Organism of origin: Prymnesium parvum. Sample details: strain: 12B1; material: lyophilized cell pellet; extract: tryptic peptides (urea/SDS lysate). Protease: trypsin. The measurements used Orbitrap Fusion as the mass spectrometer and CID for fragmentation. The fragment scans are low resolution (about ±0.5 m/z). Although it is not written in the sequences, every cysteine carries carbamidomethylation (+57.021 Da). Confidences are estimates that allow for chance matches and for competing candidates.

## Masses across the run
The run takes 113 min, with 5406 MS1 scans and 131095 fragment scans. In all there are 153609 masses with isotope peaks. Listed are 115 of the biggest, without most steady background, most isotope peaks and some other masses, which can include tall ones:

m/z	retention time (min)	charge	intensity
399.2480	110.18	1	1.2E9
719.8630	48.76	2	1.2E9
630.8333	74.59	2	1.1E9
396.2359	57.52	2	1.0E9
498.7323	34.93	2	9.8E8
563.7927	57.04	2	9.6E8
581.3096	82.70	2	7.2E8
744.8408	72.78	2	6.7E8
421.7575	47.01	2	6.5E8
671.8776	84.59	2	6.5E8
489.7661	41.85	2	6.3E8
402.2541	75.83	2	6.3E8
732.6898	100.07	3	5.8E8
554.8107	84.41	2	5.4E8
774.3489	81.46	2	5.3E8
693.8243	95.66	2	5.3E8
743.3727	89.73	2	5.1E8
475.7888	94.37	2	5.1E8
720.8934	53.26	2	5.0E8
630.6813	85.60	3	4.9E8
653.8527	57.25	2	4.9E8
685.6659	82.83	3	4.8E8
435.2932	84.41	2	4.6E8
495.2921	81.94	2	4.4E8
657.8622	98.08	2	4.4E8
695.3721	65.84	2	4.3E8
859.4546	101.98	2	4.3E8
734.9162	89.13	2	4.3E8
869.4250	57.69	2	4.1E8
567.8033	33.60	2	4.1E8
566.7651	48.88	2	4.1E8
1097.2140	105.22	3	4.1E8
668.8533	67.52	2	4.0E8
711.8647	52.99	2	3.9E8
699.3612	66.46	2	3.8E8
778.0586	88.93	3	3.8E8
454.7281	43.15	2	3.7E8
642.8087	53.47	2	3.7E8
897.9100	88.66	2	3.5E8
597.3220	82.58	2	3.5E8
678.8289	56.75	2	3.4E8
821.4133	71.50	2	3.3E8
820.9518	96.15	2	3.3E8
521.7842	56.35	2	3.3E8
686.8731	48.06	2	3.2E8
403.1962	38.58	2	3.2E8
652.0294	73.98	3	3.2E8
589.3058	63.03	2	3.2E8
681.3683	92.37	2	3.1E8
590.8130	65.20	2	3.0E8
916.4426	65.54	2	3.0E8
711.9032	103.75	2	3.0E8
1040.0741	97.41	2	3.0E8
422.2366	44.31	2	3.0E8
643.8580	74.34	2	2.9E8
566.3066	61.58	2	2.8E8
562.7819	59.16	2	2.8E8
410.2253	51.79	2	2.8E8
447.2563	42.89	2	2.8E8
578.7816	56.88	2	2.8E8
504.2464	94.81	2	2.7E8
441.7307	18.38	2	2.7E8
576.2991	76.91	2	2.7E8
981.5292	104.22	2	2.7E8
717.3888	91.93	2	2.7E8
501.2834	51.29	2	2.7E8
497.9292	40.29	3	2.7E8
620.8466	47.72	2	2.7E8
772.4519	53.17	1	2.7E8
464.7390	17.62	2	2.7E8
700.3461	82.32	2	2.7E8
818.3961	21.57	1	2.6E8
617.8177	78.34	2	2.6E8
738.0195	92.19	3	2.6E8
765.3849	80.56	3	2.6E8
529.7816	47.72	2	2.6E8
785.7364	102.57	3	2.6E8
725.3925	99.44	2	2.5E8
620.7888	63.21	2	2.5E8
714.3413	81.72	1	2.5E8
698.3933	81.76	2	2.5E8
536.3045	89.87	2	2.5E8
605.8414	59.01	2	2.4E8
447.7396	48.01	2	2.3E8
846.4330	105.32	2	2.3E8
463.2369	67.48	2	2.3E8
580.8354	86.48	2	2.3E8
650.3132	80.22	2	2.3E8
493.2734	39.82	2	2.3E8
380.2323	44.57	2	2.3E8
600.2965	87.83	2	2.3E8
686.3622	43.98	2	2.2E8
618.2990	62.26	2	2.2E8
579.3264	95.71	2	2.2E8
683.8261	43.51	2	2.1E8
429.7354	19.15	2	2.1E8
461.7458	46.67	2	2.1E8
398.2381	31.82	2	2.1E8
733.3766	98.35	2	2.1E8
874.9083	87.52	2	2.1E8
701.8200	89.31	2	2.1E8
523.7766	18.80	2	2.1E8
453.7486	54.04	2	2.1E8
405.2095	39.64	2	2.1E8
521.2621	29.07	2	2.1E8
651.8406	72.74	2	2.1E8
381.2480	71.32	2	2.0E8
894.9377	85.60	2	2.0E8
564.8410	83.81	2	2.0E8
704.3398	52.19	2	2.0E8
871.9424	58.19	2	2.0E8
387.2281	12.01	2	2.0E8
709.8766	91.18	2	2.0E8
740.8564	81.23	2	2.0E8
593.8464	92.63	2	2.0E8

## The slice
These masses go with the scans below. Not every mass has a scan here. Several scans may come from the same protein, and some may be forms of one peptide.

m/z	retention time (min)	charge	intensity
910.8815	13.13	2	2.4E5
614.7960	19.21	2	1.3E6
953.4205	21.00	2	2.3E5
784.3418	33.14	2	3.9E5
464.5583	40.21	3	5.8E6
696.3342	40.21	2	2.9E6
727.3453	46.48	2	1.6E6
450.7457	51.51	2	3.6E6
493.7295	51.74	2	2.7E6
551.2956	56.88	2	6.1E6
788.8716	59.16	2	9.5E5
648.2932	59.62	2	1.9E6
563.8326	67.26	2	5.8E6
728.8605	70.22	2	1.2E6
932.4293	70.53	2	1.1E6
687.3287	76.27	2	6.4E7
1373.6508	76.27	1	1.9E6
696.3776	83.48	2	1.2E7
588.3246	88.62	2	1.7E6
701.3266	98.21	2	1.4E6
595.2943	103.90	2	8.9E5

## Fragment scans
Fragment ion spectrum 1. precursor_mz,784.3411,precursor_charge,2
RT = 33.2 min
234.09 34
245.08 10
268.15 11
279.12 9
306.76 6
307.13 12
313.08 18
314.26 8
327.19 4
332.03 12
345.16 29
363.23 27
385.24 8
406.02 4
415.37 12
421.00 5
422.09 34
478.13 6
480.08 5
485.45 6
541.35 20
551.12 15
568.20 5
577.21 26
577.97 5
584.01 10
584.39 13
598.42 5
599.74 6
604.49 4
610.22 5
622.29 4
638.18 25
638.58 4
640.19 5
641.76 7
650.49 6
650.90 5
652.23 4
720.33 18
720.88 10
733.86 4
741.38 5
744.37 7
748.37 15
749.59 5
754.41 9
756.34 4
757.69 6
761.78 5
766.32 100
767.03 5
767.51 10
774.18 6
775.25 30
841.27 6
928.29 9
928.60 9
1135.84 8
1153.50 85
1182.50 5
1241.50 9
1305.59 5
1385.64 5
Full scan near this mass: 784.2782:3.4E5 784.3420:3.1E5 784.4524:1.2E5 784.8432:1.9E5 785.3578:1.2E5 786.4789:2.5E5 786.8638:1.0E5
Best candidate: ATLEPGASSTCSACR
Assignment confidence: 0.99
Fragment annotation:
754.41  y(6)
841.27  y(7)
928.60  y(8)
1153.50  y(11)
577.21  y(11)(2+)
415.37  b(4)
268.15  b(3)-18
622.29  b(7)-18
541.35  a(6)
775.25  precursor-18(2+)

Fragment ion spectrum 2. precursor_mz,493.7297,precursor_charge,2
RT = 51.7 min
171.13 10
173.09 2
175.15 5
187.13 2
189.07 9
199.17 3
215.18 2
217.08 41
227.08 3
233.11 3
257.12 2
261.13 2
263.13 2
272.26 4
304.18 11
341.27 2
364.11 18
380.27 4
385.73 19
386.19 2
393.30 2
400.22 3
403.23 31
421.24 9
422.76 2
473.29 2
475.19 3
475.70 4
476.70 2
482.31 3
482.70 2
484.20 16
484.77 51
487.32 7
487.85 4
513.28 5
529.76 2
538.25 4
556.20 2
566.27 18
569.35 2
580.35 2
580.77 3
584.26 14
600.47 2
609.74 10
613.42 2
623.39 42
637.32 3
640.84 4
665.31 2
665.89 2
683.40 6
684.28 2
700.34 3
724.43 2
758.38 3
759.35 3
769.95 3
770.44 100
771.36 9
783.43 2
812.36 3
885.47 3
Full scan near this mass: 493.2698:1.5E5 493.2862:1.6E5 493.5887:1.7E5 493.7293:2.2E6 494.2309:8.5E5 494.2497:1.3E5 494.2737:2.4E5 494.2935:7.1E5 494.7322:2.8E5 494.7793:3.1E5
Best candidate: TDFGYVER
Assignment confidence: 0.99
Fragment annotation:
175.15  y(1)
304.18  y(2)
403.23  y(3)
566.27  y(4)
623.39  y(5)
770.44  y(6)
385.73  y(6)(2+)
885.47  y(7)
217.08  b(2)
364.11  b(3)
421.24  b(4)
584.26  b(5)
683.40  b(6)
812.36  b(7)
199.17  b(2)-18
665.31  b(6)-18
189.07  a(2)
484.77  precursor-18(2+)
684.28  b(6) iso1
771.36  y(6) iso1

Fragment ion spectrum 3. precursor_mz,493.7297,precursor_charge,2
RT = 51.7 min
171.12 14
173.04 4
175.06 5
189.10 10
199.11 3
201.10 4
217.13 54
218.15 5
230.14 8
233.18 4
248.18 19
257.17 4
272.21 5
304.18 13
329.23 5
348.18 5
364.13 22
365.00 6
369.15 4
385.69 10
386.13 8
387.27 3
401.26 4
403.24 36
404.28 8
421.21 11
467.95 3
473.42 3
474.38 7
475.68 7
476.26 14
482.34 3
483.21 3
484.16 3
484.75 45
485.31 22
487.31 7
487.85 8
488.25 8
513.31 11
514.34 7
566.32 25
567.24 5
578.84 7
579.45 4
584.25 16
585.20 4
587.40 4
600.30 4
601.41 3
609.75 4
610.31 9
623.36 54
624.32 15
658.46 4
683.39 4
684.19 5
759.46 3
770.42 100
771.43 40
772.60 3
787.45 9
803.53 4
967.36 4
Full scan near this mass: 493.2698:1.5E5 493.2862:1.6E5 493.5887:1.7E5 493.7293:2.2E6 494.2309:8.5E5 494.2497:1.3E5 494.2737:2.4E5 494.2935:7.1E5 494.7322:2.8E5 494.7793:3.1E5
Same precursor as scan 2 and at about the same time. The peaks in common include scan 2's b(6), y(1), y(2), y(3), y(4), y(5), y(6) and y(6)(2+).
Best candidate: TDFGYVER
Assignment confidence: 0.99
Fragment annotation:
175.06  y(1)
304.18  y(2)
403.24  y(3)
566.32  y(4)
623.36  y(5)
770.42  y(6)
385.69  y(6)(2+)
217.13  b(2)
364.13  b(3)
421.21  b(4)
584.25  b(5)
683.39  b(6)
199.11  b(2)-18
189.10  a(2)
484.75  precursor-18(2+)
365.00  b(3) iso1
404.28  y(3) iso1
567.24  y(4) iso1
585.20  b(5) iso1
624.32  y(5) iso1
771.43  y(6) iso1

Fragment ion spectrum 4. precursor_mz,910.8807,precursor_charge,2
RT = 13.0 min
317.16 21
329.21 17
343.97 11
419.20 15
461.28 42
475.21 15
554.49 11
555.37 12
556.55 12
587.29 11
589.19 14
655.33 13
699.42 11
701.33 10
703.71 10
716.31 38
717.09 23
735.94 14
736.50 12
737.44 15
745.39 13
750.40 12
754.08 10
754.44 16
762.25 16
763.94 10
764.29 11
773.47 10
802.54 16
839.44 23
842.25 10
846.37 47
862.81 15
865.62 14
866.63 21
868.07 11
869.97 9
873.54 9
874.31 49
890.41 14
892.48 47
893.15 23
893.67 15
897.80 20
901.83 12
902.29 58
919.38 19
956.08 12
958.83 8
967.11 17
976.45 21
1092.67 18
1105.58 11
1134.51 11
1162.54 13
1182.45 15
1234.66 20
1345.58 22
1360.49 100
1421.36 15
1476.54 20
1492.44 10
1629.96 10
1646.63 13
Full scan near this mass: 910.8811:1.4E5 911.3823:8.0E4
Best candidate: RGDEEEEGANGTDGSAAR
Assignment confidence: 0.90
Fragment annotation:
317.16  y(3)
461.28  y(5)
919.38  y(10)
976.45  y(11)
1105.58  y(12)
1234.66  y(13)
329.21  b(3)
587.29  b(5)
716.31  b(6)
1360.49  b(13)
1646.63  b(17)
1345.58  y(14)-18
874.31  a(8)
1476.54  a(15)
901.83  precursor-18(2+)

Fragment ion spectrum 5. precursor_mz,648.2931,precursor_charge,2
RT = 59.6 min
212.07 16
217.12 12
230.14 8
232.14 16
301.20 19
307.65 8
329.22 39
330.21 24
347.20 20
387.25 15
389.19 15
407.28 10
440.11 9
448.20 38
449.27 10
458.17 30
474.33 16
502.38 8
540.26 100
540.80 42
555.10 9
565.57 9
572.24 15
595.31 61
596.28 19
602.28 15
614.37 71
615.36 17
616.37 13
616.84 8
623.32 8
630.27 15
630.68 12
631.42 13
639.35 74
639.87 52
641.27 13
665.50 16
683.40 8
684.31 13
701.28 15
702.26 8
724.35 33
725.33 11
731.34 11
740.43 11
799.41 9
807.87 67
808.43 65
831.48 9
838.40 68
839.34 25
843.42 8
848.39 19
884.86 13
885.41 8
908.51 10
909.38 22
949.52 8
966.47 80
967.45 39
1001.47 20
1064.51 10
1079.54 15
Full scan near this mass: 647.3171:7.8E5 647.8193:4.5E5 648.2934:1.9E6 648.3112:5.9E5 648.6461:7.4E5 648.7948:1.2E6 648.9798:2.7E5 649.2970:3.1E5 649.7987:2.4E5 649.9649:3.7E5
Best candidate: TDLGANEFTDGR
Assignment confidence: 0.99
Fragment annotation:
232.14  y(2)
347.20  y(3)
448.20  y(4)
595.31  y(5)
724.35  y(6)
838.40  y(7)
909.38  y(8)
966.47  y(9)
1079.54  y(10)
540.26  y(10)(2+)
217.12  b(2)
387.25  b(4)
458.17  b(5)
572.24  b(6)
701.28  b(7)
848.39  b(8)
949.52  b(9)
1064.51  b(10)
329.22  y(3)-18
683.40  b(7)-18
684.31  b(7)-17
639.35  precursor-18(2+)
449.27  y(4) iso1
596.28  y(5) iso1
702.26  b(7) iso1
725.33  y(6) iso1
839.34  y(7) iso1
967.45  y(9) iso1

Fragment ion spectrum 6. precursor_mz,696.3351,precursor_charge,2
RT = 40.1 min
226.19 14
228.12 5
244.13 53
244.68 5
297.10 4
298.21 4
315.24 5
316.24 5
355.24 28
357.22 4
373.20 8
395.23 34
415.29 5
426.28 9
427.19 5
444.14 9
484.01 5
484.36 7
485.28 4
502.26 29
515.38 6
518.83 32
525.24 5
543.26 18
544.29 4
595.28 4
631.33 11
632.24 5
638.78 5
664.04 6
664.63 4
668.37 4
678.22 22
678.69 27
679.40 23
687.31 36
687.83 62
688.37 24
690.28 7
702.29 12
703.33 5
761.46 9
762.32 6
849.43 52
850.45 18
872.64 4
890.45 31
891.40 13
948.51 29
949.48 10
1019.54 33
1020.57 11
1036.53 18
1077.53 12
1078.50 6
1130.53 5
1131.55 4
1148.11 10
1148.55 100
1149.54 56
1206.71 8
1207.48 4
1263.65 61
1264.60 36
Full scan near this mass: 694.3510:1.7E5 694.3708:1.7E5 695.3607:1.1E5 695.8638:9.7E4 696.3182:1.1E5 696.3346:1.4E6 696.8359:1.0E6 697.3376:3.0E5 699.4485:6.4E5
Best candidate: KGEEVFAEEEPK
Assignment confidence: 0.99
Fragment annotation:
244.13  y(2)
373.20  y(3)
502.26  y(4)
631.33  y(5)
702.29  y(6)
849.43  y(7)
948.51  y(8)
1077.53  y(9)
1206.71  y(10)
1263.65  y(11)
315.24  b(3)
444.14  b(4)
543.26  b(5)
690.28  b(6)
761.46  b(7)
890.45  b(8)
1019.54  b(9)
1148.55  b(10)
226.19  y(2)-18
355.24  y(3)-18
484.36  y(4)-18
297.10  b(3)-18
298.21  b(3)-17
426.28  b(4)-18
525.24  b(5)-18
1130.53  b(10)-18
515.38  a(5)
687.83  precursor-18(2+)
544.29  b(5) iso1
632.24  y(5) iso1
703.33  y(6) iso1
850.45  y(7) iso1
891.40  b(8) iso1
949.48  y(8) iso1
1020.57  b(9) iso1
1078.50  y(9) iso1
1149.54  b(10) iso1
1264.60  y(11) iso1

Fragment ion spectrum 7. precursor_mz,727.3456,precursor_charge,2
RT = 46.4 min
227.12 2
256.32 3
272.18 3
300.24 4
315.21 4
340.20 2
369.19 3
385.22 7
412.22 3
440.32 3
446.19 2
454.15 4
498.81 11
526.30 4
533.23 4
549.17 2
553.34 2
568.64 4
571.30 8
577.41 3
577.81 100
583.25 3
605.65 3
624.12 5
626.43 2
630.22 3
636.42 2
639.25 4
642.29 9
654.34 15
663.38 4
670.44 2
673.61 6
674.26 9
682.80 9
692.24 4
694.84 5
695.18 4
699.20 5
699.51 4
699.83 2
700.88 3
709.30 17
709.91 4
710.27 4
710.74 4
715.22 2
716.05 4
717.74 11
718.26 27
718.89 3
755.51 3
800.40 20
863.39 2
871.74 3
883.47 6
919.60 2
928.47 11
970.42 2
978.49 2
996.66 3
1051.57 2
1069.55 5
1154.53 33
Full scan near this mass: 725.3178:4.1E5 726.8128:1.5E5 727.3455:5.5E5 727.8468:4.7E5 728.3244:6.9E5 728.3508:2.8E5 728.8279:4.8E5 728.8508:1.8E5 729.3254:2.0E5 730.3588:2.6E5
Best candidate: GLEPEGATQSVHASA
Assignment confidence: 0.99
Fragment annotation:
385.22  y(4)
571.30  y(6)
800.40  y(8)
928.47  y(10)
1154.53  y(12)
577.81  y(12)(2+)
642.29  y(13)(2+)
300.24  b(3)
526.30  b(5)
583.25  b(6)
654.34  b(7)
755.51  b(8)
883.47  b(9)
970.42  b(10)
1069.55  b(11)
682.80  b(14)(2+)
553.34  y(6)-18
636.42  b(7)-18
1051.57  b(11)-18
272.18  a(3)
369.19  a(4)
718.26  precursor-18(2+)

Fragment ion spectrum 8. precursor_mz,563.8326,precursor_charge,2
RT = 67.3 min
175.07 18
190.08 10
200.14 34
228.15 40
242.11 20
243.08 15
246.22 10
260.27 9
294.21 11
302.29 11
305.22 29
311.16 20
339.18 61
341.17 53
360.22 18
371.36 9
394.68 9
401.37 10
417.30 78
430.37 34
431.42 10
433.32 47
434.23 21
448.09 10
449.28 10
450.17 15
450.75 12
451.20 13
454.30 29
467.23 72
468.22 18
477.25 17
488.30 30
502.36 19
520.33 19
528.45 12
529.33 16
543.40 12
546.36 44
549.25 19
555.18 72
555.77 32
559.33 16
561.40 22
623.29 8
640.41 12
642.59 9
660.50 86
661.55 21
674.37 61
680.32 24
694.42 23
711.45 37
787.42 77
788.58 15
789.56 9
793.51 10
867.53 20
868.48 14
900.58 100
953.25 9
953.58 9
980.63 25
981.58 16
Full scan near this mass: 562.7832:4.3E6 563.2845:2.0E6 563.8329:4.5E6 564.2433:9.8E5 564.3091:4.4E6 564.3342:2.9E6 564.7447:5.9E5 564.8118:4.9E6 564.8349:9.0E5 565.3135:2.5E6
Best candidate: no peptide assigned

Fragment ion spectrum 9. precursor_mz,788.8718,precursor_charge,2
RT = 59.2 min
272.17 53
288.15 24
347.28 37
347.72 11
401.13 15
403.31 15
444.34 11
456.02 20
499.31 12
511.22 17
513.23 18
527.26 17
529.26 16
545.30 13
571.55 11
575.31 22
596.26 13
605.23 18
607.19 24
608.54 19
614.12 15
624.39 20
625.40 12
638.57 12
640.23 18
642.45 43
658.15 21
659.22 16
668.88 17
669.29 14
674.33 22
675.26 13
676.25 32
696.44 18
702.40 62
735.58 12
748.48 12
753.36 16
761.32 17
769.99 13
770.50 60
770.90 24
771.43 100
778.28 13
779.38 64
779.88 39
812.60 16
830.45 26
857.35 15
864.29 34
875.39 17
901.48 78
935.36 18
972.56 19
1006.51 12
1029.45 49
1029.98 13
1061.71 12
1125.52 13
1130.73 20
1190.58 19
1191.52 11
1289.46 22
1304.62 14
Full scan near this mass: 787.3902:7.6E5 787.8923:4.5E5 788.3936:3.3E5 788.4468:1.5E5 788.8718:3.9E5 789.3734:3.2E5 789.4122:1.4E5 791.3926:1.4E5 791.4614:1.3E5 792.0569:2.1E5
Best candidate: TEDTTGAAQGELDLR
Assignment confidence: 0.99
Fragment annotation:
288.15  y(2)
403.31  y(3)
702.40  y(6)
830.45  y(7)
901.48  y(8)
972.56  y(9)
1029.45  y(10)
605.23  b(6)
676.25  b(7)
875.39  b(9)
1289.46  b(13)
499.31  y(4)-17
857.35  b(9)-18
779.38  precursor-18(2+)

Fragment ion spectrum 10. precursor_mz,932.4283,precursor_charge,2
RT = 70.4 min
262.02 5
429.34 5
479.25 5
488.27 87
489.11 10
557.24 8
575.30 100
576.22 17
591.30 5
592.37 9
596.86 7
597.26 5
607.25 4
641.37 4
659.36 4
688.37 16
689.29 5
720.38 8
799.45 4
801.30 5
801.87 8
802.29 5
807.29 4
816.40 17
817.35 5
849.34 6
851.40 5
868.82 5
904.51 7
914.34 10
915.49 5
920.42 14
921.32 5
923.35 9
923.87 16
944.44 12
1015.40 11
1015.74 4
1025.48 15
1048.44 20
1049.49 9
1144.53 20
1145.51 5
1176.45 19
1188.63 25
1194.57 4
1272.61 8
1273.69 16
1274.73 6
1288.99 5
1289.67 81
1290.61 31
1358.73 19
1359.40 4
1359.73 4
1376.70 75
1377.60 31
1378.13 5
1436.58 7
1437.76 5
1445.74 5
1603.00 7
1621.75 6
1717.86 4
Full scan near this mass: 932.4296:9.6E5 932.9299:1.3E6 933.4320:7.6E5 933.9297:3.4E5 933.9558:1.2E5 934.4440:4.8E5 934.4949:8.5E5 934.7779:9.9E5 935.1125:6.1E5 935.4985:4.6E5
Best candidate: GAIADYEEAQQISPEDK
Assignment confidence: 0.99
Fragment annotation:
262.02  y(2)
488.27  y(4)
575.30  y(5)
688.37  y(6)
816.40  y(7)
944.44  y(8)
1015.40  y(9)
1144.53  y(10)
1273.69  y(11)
1436.58  y(12)
591.30  b(6)
720.38  b(7)
849.34  b(8)
920.42  b(9)
1048.44  b(10)
1176.45  b(11)
1289.67  b(12)
1376.70  b(13)
557.24  y(5)-18
799.45  y(7)-17
1272.61  b(12)-17
1358.73  b(13)-18
1445.74  a(14)
923.35  precursor-18(2+)
489.11  y(4) iso1
576.22  y(5) iso1
689.29  y(6) iso1
817.35  y(7) iso1
921.32  b(9) iso1
1049.49  b(10) iso1
1145.51  y(10) iso1
1274.73  y(11) iso1
1290.61  b(12) iso1
1377.60  b(13) iso1
1437.76  y(12) iso1

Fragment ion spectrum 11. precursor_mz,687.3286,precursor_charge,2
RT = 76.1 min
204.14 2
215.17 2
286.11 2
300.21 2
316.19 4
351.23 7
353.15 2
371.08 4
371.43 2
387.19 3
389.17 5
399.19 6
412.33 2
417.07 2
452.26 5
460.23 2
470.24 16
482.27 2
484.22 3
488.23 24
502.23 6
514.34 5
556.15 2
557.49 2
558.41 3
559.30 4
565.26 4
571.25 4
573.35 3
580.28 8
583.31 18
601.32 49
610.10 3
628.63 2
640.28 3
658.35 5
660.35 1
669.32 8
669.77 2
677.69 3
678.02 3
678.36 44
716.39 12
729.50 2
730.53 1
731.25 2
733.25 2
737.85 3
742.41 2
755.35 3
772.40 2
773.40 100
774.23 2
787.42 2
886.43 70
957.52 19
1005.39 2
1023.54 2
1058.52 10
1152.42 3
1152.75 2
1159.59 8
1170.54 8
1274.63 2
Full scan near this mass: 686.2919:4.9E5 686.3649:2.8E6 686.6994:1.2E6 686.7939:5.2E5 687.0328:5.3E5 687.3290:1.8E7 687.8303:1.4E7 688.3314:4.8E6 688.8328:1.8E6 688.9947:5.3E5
Best candidate: VDTTAIGDSYFGK
Assignment confidence: 0.99
Fragment annotation:
204.14  y(2)
351.23  y(3)
514.34  y(4)
716.39  y(6)
773.40  y(7)
387.19  y(7)(2+)
886.43  y(8)
957.52  y(9)
1058.52  y(10)
1159.59  y(11)
580.28  y(11)(2+)
215.17  b(2)
316.19  b(3)
488.23  b(5)
658.35  b(7)
1023.54  b(10)
1170.54  b(11)
399.19  b(4)-18
470.24  b(5)-18
640.28  b(7)-18
389.17  a(4)
460.23  a(5)
573.35  a(6)
583.31  b(6)-18 or y(5)-18
601.32  y(5) or b(6)
678.36  precursor-18(2+)
774.23  y(7) iso1

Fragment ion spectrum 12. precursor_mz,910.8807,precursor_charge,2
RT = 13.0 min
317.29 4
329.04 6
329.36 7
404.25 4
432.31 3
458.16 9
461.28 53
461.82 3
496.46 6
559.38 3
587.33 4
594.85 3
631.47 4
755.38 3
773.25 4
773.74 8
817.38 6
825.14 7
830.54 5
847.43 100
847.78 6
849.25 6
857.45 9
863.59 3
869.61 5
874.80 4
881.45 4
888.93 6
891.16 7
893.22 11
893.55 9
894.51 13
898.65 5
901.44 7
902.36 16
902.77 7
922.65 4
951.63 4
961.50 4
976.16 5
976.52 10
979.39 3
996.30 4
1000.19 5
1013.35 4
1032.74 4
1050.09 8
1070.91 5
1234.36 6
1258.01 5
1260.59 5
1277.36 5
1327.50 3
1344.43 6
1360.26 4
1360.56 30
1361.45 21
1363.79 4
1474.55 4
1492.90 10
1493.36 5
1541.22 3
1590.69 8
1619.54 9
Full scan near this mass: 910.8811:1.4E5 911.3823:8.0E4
Same precursor as scan 4 and at about the same time. Recurring here: scan 4's b(3), b(5), b(13), y(3), y(5) and y(11).
Best candidate: RGDEEEEGANGTDGSAAR
Assignment confidence: 0.90
Fragment annotation:
317.29  y(3)
404.25  y(4)
461.28  y(5)
976.52  y(11)
1363.79  y(14)
1492.90  y(15)
329.36  b(3)
458.16  b(4)
587.33  b(5)
1360.56  b(13)
830.54  y(9)-18
901.44  y(10)-18
1474.55  y(15)-18
1590.69  y(16)-17
817.38  a(7)
1361.45  b(13) iso1

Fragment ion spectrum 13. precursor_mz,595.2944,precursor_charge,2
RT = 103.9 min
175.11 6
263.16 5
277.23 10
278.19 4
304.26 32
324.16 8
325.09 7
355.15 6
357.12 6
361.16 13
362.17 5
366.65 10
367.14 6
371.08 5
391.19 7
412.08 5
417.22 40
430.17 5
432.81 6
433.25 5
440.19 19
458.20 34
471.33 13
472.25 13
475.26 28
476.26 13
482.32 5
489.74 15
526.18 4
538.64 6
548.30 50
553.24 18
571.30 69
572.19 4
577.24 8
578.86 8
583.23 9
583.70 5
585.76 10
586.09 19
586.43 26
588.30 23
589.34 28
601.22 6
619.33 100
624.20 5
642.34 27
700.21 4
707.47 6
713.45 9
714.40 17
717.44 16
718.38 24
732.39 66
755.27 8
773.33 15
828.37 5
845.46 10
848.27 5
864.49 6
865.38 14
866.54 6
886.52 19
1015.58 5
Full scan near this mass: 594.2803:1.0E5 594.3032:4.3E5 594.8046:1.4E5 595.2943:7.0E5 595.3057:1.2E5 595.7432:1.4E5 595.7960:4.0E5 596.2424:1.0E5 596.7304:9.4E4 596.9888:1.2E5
Best candidate: GGDDLLAMIER
Assignment confidence: 0.99
Fragment annotation:
175.11  y(1)
304.26  y(2)
417.22  y(3)
548.30  y(4)
619.33  y(5)
732.39  y(6)
366.65  y(6)(2+)
845.46  y(7)
458.20  b(5)
571.30  b(6)
642.34  b(7)
773.33  b(8)
886.52  b(9)
1015.58  b(10)
714.40  y(6)-18
440.19  b(5)-18
553.24  b(6)-18
755.27  b(8)-18
430.17  a(5)
586.43  precursor-18(2+)
572.19  b(6) iso1

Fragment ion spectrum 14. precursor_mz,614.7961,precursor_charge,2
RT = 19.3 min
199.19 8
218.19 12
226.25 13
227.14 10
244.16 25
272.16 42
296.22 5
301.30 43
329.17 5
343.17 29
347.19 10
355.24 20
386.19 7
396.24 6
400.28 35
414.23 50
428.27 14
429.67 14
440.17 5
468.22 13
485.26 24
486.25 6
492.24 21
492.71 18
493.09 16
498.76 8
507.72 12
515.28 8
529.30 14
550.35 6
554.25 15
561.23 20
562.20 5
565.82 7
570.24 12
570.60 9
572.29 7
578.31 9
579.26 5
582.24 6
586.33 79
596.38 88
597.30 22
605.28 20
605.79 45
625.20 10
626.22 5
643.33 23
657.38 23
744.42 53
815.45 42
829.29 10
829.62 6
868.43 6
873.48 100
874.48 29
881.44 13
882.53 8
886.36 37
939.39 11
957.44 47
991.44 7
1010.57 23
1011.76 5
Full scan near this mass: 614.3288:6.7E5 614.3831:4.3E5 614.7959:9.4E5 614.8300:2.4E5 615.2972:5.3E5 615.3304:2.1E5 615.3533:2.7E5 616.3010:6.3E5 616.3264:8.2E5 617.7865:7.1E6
Best candidate: VDQAASAGEGAPR
Assignment confidence: 0.99
Fragment annotation:
272.16  y(2)
400.28  y(4)
529.30  y(5)
586.33  y(6)
657.38  y(7)
329.17  y(7)(2+)
744.42  y(8)
815.45  y(9)
886.36  y(10)
507.72  y(11)(2+)
414.23  b(4)
485.26  b(5)
572.29  b(6)
643.33  b(7)
829.29  b(9)
957.44  b(11)
498.76  y(11)-18(2+)
396.24  b(4)-18
468.22  b(5)-17
554.25  b(6)-18
939.39  b(11)-18
386.19  a(4)
343.17  b(3) or y(3)
605.79  precursor-18(2+)
486.25  b(5) iso1

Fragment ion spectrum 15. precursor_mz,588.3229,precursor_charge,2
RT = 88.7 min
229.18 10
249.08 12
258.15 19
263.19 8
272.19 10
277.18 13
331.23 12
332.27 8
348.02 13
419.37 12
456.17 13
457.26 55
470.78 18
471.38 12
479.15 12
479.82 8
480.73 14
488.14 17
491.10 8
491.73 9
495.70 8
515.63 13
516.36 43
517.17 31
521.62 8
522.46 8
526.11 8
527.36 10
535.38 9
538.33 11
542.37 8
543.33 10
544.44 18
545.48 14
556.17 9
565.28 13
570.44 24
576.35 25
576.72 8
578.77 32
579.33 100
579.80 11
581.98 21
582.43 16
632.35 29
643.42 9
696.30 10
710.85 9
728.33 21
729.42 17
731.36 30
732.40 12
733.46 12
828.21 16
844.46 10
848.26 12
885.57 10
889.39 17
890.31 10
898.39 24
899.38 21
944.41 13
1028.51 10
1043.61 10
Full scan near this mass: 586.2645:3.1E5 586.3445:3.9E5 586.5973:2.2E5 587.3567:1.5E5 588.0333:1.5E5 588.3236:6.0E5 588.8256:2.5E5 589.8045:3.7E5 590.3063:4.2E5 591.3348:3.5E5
Best candidate: SLMLVSDVVGR
Assignment confidence: 0.99
Fragment annotation:
331.23  y(3)
632.35  y(6)
731.36  y(7)
844.46  y(8)
544.44  b(5)
944.41  b(9)
728.33  b(7)-18
579.33  precursor-18(2+)
732.40  y(7) iso1

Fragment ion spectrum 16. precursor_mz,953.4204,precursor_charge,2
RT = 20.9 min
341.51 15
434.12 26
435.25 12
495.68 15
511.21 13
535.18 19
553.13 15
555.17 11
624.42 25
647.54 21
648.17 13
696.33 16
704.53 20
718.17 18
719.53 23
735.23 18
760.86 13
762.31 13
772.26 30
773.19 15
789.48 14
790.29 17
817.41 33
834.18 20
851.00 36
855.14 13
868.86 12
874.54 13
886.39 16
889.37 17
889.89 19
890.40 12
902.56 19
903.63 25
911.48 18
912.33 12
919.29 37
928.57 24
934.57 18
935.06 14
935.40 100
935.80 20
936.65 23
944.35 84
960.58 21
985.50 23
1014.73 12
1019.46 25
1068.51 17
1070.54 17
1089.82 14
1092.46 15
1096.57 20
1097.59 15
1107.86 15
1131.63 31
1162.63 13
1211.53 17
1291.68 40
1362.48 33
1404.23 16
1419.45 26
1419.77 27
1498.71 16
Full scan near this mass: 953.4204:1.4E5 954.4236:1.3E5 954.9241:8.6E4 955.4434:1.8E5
Best candidate: QGEATGASDEGQGASQSTPK
Assignment confidence: 0.99
Fragment annotation:
647.54  y(6)
903.63  y(9)
960.58  y(10)
1089.82  y(11)
1291.68  y(13)
1362.48  y(14)
1419.77  y(15)
817.41  b(9)
1131.63  b(12)
928.57  b(10)-18
985.50  b(11)-18
789.48  a(9)
944.35  precursor-18(2+)

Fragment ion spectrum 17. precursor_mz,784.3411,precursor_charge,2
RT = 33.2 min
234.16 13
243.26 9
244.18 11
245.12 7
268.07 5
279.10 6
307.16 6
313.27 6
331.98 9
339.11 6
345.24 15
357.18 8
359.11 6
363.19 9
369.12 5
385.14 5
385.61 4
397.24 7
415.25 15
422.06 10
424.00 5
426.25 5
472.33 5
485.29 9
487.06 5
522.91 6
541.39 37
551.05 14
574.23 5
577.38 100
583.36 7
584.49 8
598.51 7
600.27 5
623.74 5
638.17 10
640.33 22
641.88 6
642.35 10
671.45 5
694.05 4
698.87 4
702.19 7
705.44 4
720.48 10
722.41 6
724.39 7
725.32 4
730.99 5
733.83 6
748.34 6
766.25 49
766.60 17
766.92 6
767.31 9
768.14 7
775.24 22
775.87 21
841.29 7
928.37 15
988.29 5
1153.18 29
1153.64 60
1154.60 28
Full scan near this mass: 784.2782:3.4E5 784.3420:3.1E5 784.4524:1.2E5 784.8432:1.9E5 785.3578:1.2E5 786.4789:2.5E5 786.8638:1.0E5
Same precursor as scan 1 and at about the same time. Shared peaks include that scan's b(4), y(7), y(8), y(11) and y(11)(2+).
Best candidate: ATLEPGASSTCSACR
Assignment confidence: 0.90
Fragment annotation:
841.29  y(7)
928.37  y(8)
1153.64  y(11)
577.38  y(11)(2+)
641.88  y(12)(2+)
415.25  b(4)
640.33  b(7)
397.24  b(4)-18
541.39  a(6)
775.24  precursor-18(2+)
1154.60  y(11) iso1

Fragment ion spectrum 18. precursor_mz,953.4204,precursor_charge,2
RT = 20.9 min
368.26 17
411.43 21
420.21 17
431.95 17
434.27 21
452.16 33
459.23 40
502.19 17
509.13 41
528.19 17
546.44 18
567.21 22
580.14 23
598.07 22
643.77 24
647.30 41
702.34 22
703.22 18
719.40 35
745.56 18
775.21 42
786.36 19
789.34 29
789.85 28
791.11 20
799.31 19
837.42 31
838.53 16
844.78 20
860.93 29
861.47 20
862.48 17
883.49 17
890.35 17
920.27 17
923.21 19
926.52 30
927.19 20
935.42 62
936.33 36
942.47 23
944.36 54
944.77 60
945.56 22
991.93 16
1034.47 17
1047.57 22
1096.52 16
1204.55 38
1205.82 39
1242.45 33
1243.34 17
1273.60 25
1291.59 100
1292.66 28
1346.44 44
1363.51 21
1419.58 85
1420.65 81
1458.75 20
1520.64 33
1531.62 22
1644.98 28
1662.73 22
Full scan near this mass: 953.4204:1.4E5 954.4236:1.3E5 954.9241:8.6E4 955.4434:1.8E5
The same precursor as scan 16 and at about the same time. Recurring here: that scan's y(6), y(13) and y(15).
Best candidate: QGEATGASDEGQGASQSTPK
Assignment confidence: 0.99
Fragment annotation:
647.30  y(6)
775.21  y(8)
1204.55  y(12)
1291.59  y(13)
1419.58  y(15)
1520.64  y(16)
860.93  y(18)(2+)
702.34  b(8)
1346.44  b(15)
1662.73  b(18)
942.47  y(10)-18
1273.60  y(13)-18
368.26  b(4)-18
799.31  b(9)-18
1242.45  b(14)-17
789.34  a(9)
944.77  precursor-18(2+)
1243.34  b(14)-17 iso1
1292.66  y(13) iso1
1420.65  y(15) iso1

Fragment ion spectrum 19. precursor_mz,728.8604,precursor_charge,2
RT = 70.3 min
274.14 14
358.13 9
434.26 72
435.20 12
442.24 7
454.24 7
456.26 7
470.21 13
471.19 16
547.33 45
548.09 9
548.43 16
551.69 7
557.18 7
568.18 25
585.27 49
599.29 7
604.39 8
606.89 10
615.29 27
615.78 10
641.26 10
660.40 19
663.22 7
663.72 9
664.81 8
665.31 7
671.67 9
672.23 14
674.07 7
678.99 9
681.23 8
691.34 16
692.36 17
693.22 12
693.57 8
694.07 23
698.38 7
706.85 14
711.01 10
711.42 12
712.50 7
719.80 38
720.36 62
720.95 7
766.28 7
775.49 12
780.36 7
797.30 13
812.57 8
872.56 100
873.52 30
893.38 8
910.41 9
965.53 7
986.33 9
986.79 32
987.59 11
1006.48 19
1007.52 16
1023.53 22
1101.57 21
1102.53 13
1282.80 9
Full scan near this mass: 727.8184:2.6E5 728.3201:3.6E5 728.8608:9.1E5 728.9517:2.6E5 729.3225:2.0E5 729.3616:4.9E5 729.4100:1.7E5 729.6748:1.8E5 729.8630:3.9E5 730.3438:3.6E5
Best candidate: LNQDNPDLLCVR
Assignment confidence: 0.99
Fragment annotation:
274.14  y(2)
434.26  y(3)
547.33  y(4)
660.40  y(5)
775.49  y(6)
872.56  y(7)
1101.57  y(9)
615.29  y(10)(2+)
471.19  b(4)
585.27  b(5)
797.30  b(7)
910.41  b(8)
1023.53  b(9)
454.24  b(4)-17
568.18  b(5)-17
665.31  b(6)-17
780.36  b(7)-17
893.38  b(8)-17
1006.48  b(9)-17
557.18  a(5)
719.80  precursor-18(2+)
435.20  y(3) iso1
873.52  y(7) iso1
1102.53  y(9) iso1

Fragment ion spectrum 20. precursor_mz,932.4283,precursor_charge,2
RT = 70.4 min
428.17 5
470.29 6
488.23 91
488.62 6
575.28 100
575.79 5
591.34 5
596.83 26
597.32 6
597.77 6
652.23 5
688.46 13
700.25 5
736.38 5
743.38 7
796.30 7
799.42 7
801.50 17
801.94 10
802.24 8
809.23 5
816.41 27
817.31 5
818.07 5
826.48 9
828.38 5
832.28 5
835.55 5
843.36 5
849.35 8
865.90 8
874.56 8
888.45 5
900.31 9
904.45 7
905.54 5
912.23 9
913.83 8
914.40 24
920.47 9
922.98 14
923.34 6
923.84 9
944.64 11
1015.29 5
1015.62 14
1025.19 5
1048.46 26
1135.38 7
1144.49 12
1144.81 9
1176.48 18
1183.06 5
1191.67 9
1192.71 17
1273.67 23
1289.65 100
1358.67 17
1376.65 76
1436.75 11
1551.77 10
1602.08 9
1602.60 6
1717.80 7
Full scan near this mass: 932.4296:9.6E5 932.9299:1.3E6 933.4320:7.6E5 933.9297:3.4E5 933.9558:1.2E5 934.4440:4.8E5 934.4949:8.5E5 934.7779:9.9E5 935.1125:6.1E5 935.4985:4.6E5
Same precursor as scan 10 and at about the same time. Shared peaks include scan 10's y(5), y(6), y(7), y(8), y(9), y(10), y(11) and y(12).
Best candidate: GAIADYEEAQQISPEDK
Assignment confidence: 0.99
Fragment annotation:
488.23  y(4)
575.28  y(5)
688.46  y(6)
816.41  y(7)
944.64  y(8)
1015.62  y(9)
1144.49  y(10)
1273.67  y(11)
1436.75  y(12)
1551.77  y(13)
428.17  b(5)
591.34  b(6)
849.35  b(8)
920.47  b(9)
1048.46  b(10)
1176.48  b(11)
1289.65  b(12)
1376.65  b(13)
470.29  y(4)-18
799.42  y(7)-17
1358.67  b(13)-18
817.31  y(7) iso1

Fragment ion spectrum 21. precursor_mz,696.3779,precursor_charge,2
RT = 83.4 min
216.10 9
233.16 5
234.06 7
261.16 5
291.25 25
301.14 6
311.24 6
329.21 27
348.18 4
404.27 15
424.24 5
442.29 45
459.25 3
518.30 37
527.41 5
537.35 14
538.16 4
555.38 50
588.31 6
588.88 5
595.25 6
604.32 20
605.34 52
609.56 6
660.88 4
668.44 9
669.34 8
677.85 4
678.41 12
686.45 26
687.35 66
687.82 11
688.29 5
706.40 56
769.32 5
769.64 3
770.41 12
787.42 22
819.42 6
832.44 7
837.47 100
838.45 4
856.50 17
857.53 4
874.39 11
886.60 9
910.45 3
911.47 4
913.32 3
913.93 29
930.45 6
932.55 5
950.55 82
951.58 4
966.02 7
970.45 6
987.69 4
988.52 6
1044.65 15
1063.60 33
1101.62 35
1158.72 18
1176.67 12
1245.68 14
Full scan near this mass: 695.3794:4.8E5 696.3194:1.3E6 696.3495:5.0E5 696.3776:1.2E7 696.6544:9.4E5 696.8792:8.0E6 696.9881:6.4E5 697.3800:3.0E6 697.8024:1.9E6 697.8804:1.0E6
Best candidate: ALYGTGQLEQALK
Assignment confidence: 0.98
Fragment annotation:
459.25  y(4)
588.31  y(5)
886.60  y(8)
987.69  y(9)
1044.65  y(10)
604.32  y(11)(2+)
660.88  y(12)(2+)
348.18  b(3)
1245.68  b(12)
442.29  y(4)-17
970.45  y(9)-17
787.42  b(8)-17
687.35  precursor-18(2+)

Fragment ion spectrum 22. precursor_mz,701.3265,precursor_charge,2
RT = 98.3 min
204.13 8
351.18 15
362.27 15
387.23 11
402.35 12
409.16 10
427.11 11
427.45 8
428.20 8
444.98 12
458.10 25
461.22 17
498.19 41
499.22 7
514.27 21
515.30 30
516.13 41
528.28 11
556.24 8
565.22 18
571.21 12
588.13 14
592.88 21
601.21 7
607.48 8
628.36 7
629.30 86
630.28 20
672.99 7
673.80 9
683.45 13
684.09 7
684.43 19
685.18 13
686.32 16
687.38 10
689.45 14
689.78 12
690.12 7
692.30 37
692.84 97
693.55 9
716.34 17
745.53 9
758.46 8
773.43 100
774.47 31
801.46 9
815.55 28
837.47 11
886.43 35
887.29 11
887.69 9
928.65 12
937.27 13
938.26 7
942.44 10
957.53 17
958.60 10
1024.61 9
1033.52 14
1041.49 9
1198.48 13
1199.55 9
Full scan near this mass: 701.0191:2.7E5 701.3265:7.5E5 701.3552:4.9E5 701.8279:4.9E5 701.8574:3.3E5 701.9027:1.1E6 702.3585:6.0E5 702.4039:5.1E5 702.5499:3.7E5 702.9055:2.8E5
Relative to scan 11, the neutral mass is about 28.00 Da heavier. The peaks in common include that scan's y(2), y(3), y(4), y(6), y(7), y(7)(2+), y(8) and y(9). Shifted by that mass: that scan's b(5) to 516.13, b(7) to 686.32, b(11) to 1198.48.
Best candidate: (fo)-VDTTAIGDSYFGK
Assignment confidence: 0.90
Fragment annotation:
204.13  y(2)
351.18  y(3)
514.27  y(4)
601.21  y(5)
716.34  y(6)
773.43  y(7)
387.23  y(7)(2+)
886.43  y(8)
957.53  y(9)
516.13  b(5)
629.30  b(6)
686.32  b(7)
801.46  b(8)
1198.48  b(11)
1041.49  y(10)-17
427.11  b(4)-18
498.19  b(5)-18
1033.52  b(10)-18
692.30  precursor-18(2+)
630.28  b(6) iso1
774.47  y(7) iso1
887.29  y(8) iso1
958.60  y(9) iso1
1199.55  b(11) iso1

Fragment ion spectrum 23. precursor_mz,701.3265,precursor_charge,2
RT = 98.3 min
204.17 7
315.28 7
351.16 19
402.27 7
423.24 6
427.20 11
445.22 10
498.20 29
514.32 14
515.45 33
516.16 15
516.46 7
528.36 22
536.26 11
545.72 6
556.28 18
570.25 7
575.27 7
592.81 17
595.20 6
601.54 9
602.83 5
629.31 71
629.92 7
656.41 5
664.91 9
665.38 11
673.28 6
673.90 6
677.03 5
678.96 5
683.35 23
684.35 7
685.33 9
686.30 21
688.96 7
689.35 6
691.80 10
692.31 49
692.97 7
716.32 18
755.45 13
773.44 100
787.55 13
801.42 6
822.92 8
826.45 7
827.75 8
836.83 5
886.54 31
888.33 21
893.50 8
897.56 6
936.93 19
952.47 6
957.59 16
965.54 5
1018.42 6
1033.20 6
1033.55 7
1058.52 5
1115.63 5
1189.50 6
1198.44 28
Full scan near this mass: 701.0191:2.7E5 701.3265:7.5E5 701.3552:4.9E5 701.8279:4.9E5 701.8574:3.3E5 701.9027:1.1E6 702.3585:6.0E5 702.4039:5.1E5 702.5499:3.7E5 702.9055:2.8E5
Same precursor as scan 22 and at about the same time. Recurring here: scan 22's b(11), y(2), y(3), y(4), y(6), y(7), y(8) and y(9).
Best candidate: (fo)-VDTTAIGDSYFGK
Assignment confidence: 0.90
Fragment annotation:
204.17  y(2)
351.16  y(3)
514.32  y(4)
716.32  y(6)
773.44  y(7)
886.54  y(8)
957.59  y(9)
1058.52  y(10)
445.22  b(4)
516.16  b(5)
629.31  b(6)
686.30  b(7)
801.42  b(8)
888.33  b(9)
1198.44  b(11)
427.20  b(4)-18
498.20  b(5)-18
1033.55  b(10)-18
692.31  precursor-18(2+)

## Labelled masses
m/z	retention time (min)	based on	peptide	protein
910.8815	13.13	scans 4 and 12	RGDEEEEGANGTDGSAAR	Histone deacetylase complex subunit SAP30 Sin3 binding domain-containing protein (A0AB34K622)
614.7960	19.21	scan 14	VDQAASAGEGAPR	Uncharacterized protein (A0AB34JKR6)
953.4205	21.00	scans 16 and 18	QGEATGASDEGQGASQSTPK	CobW C-terminal domain-containing protein (A0AB34IUB9)
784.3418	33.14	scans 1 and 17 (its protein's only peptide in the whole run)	ATLEPGASSTCSACR	RING-type domain-containing protein (A0AB34IXJ3) (rests on one peptide)
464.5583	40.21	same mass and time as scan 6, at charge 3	KGEEVFAEEEPK	60S ribosomal protein L6 (A0AB34IYI1)
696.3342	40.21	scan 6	KGEEVFAEEEPK	60S ribosomal protein L6 (A0AB34IYI1)
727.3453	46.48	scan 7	GLEPEGATQSVHASA	biotin synthase (A0AB34JWV1)
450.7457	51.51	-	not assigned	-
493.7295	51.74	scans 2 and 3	TDFGYVER	Histone deacetylase complex subunit SAP30 Sin3 binding domain-containing protein (A0AB34K622)
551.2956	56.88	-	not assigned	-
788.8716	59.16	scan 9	TEDTTGAAQGELDLR	Uncharacterized protein (A0AB34JKR6)
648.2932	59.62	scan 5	TDLGANEFTDGR	CobW C-terminal domain-containing protein (A0AB34IUB9)
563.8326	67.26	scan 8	not assigned	-
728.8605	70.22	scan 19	LNQDNPDLLCVR	J domain-containing protein (A0AB34ICV9)
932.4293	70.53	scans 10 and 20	GAIADYEEAQQISPEDK	J domain-containing protein (A0AB34ICV9)
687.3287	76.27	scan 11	VDTTAIGDSYFGK	60S ribosomal protein L6 (A0AB34IYI1)
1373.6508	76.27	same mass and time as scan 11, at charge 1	VDTTAIGDSYFGK	60S ribosomal protein L6 (A0AB34IYI1)
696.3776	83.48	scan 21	ALYGTGQLEQALK	J domain-containing protein (A0AB34ICV9)
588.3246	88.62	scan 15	SLMLVSDVVGR	Protein kinase domain-containing protein (A0AB34IH55)
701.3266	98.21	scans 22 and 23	(fo)-VDTTAIGDSYFGK	60S ribosomal protein L6 (A0AB34IYI1)
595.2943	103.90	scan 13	GGDDLLAMIER	Protein kinase domain-containing protein (A0AB34IH55)

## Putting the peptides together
- Scans 2, 3, 4 and 12: 2 peptides of Histone deacetylase complex subunit SAP30 Sin3 binding domain-containing protein (AB1Y20_000662, A0AB34K622). These scans cover residues 4-11 and 25-42 of its 126 residues.
- Scans 5, 16 and 18: 2 peptides of CobW C-terminal domain-containing protein (AB1Y20_007273, A0AB34IUB9). These scans cover residues 12-31 and 188-199 of its 581 residues.
- Scans 6, 11, 22 and 23: 2 peptides of 60S ribosomal protein L6 (AB1Y20_004774, A0AB34IYI1). These scans cover residues 111-123 and 132-143 of its 188 residues.
- Scans 9 and 14: 2 peptides of Uncharacterized protein (AB1Y20_021641, A0AB34JKR6). These scans cover residues 38-52 and 184-196 of its 266 residues.
- Scans 10, 19, 20 and 21: 3 peptides of J domain-containing protein (AB1Y20_014146, A0AB34ICV9). These scans cover residues 343-354, 357-369 and 484-500 of its 647 residues.
- Scans 13 and 15: 2 peptides of Protein kinase domain-containing protein (AB1Y20_014425, A0AB34IH55). These scans cover residues 100-121 of its 345 residues.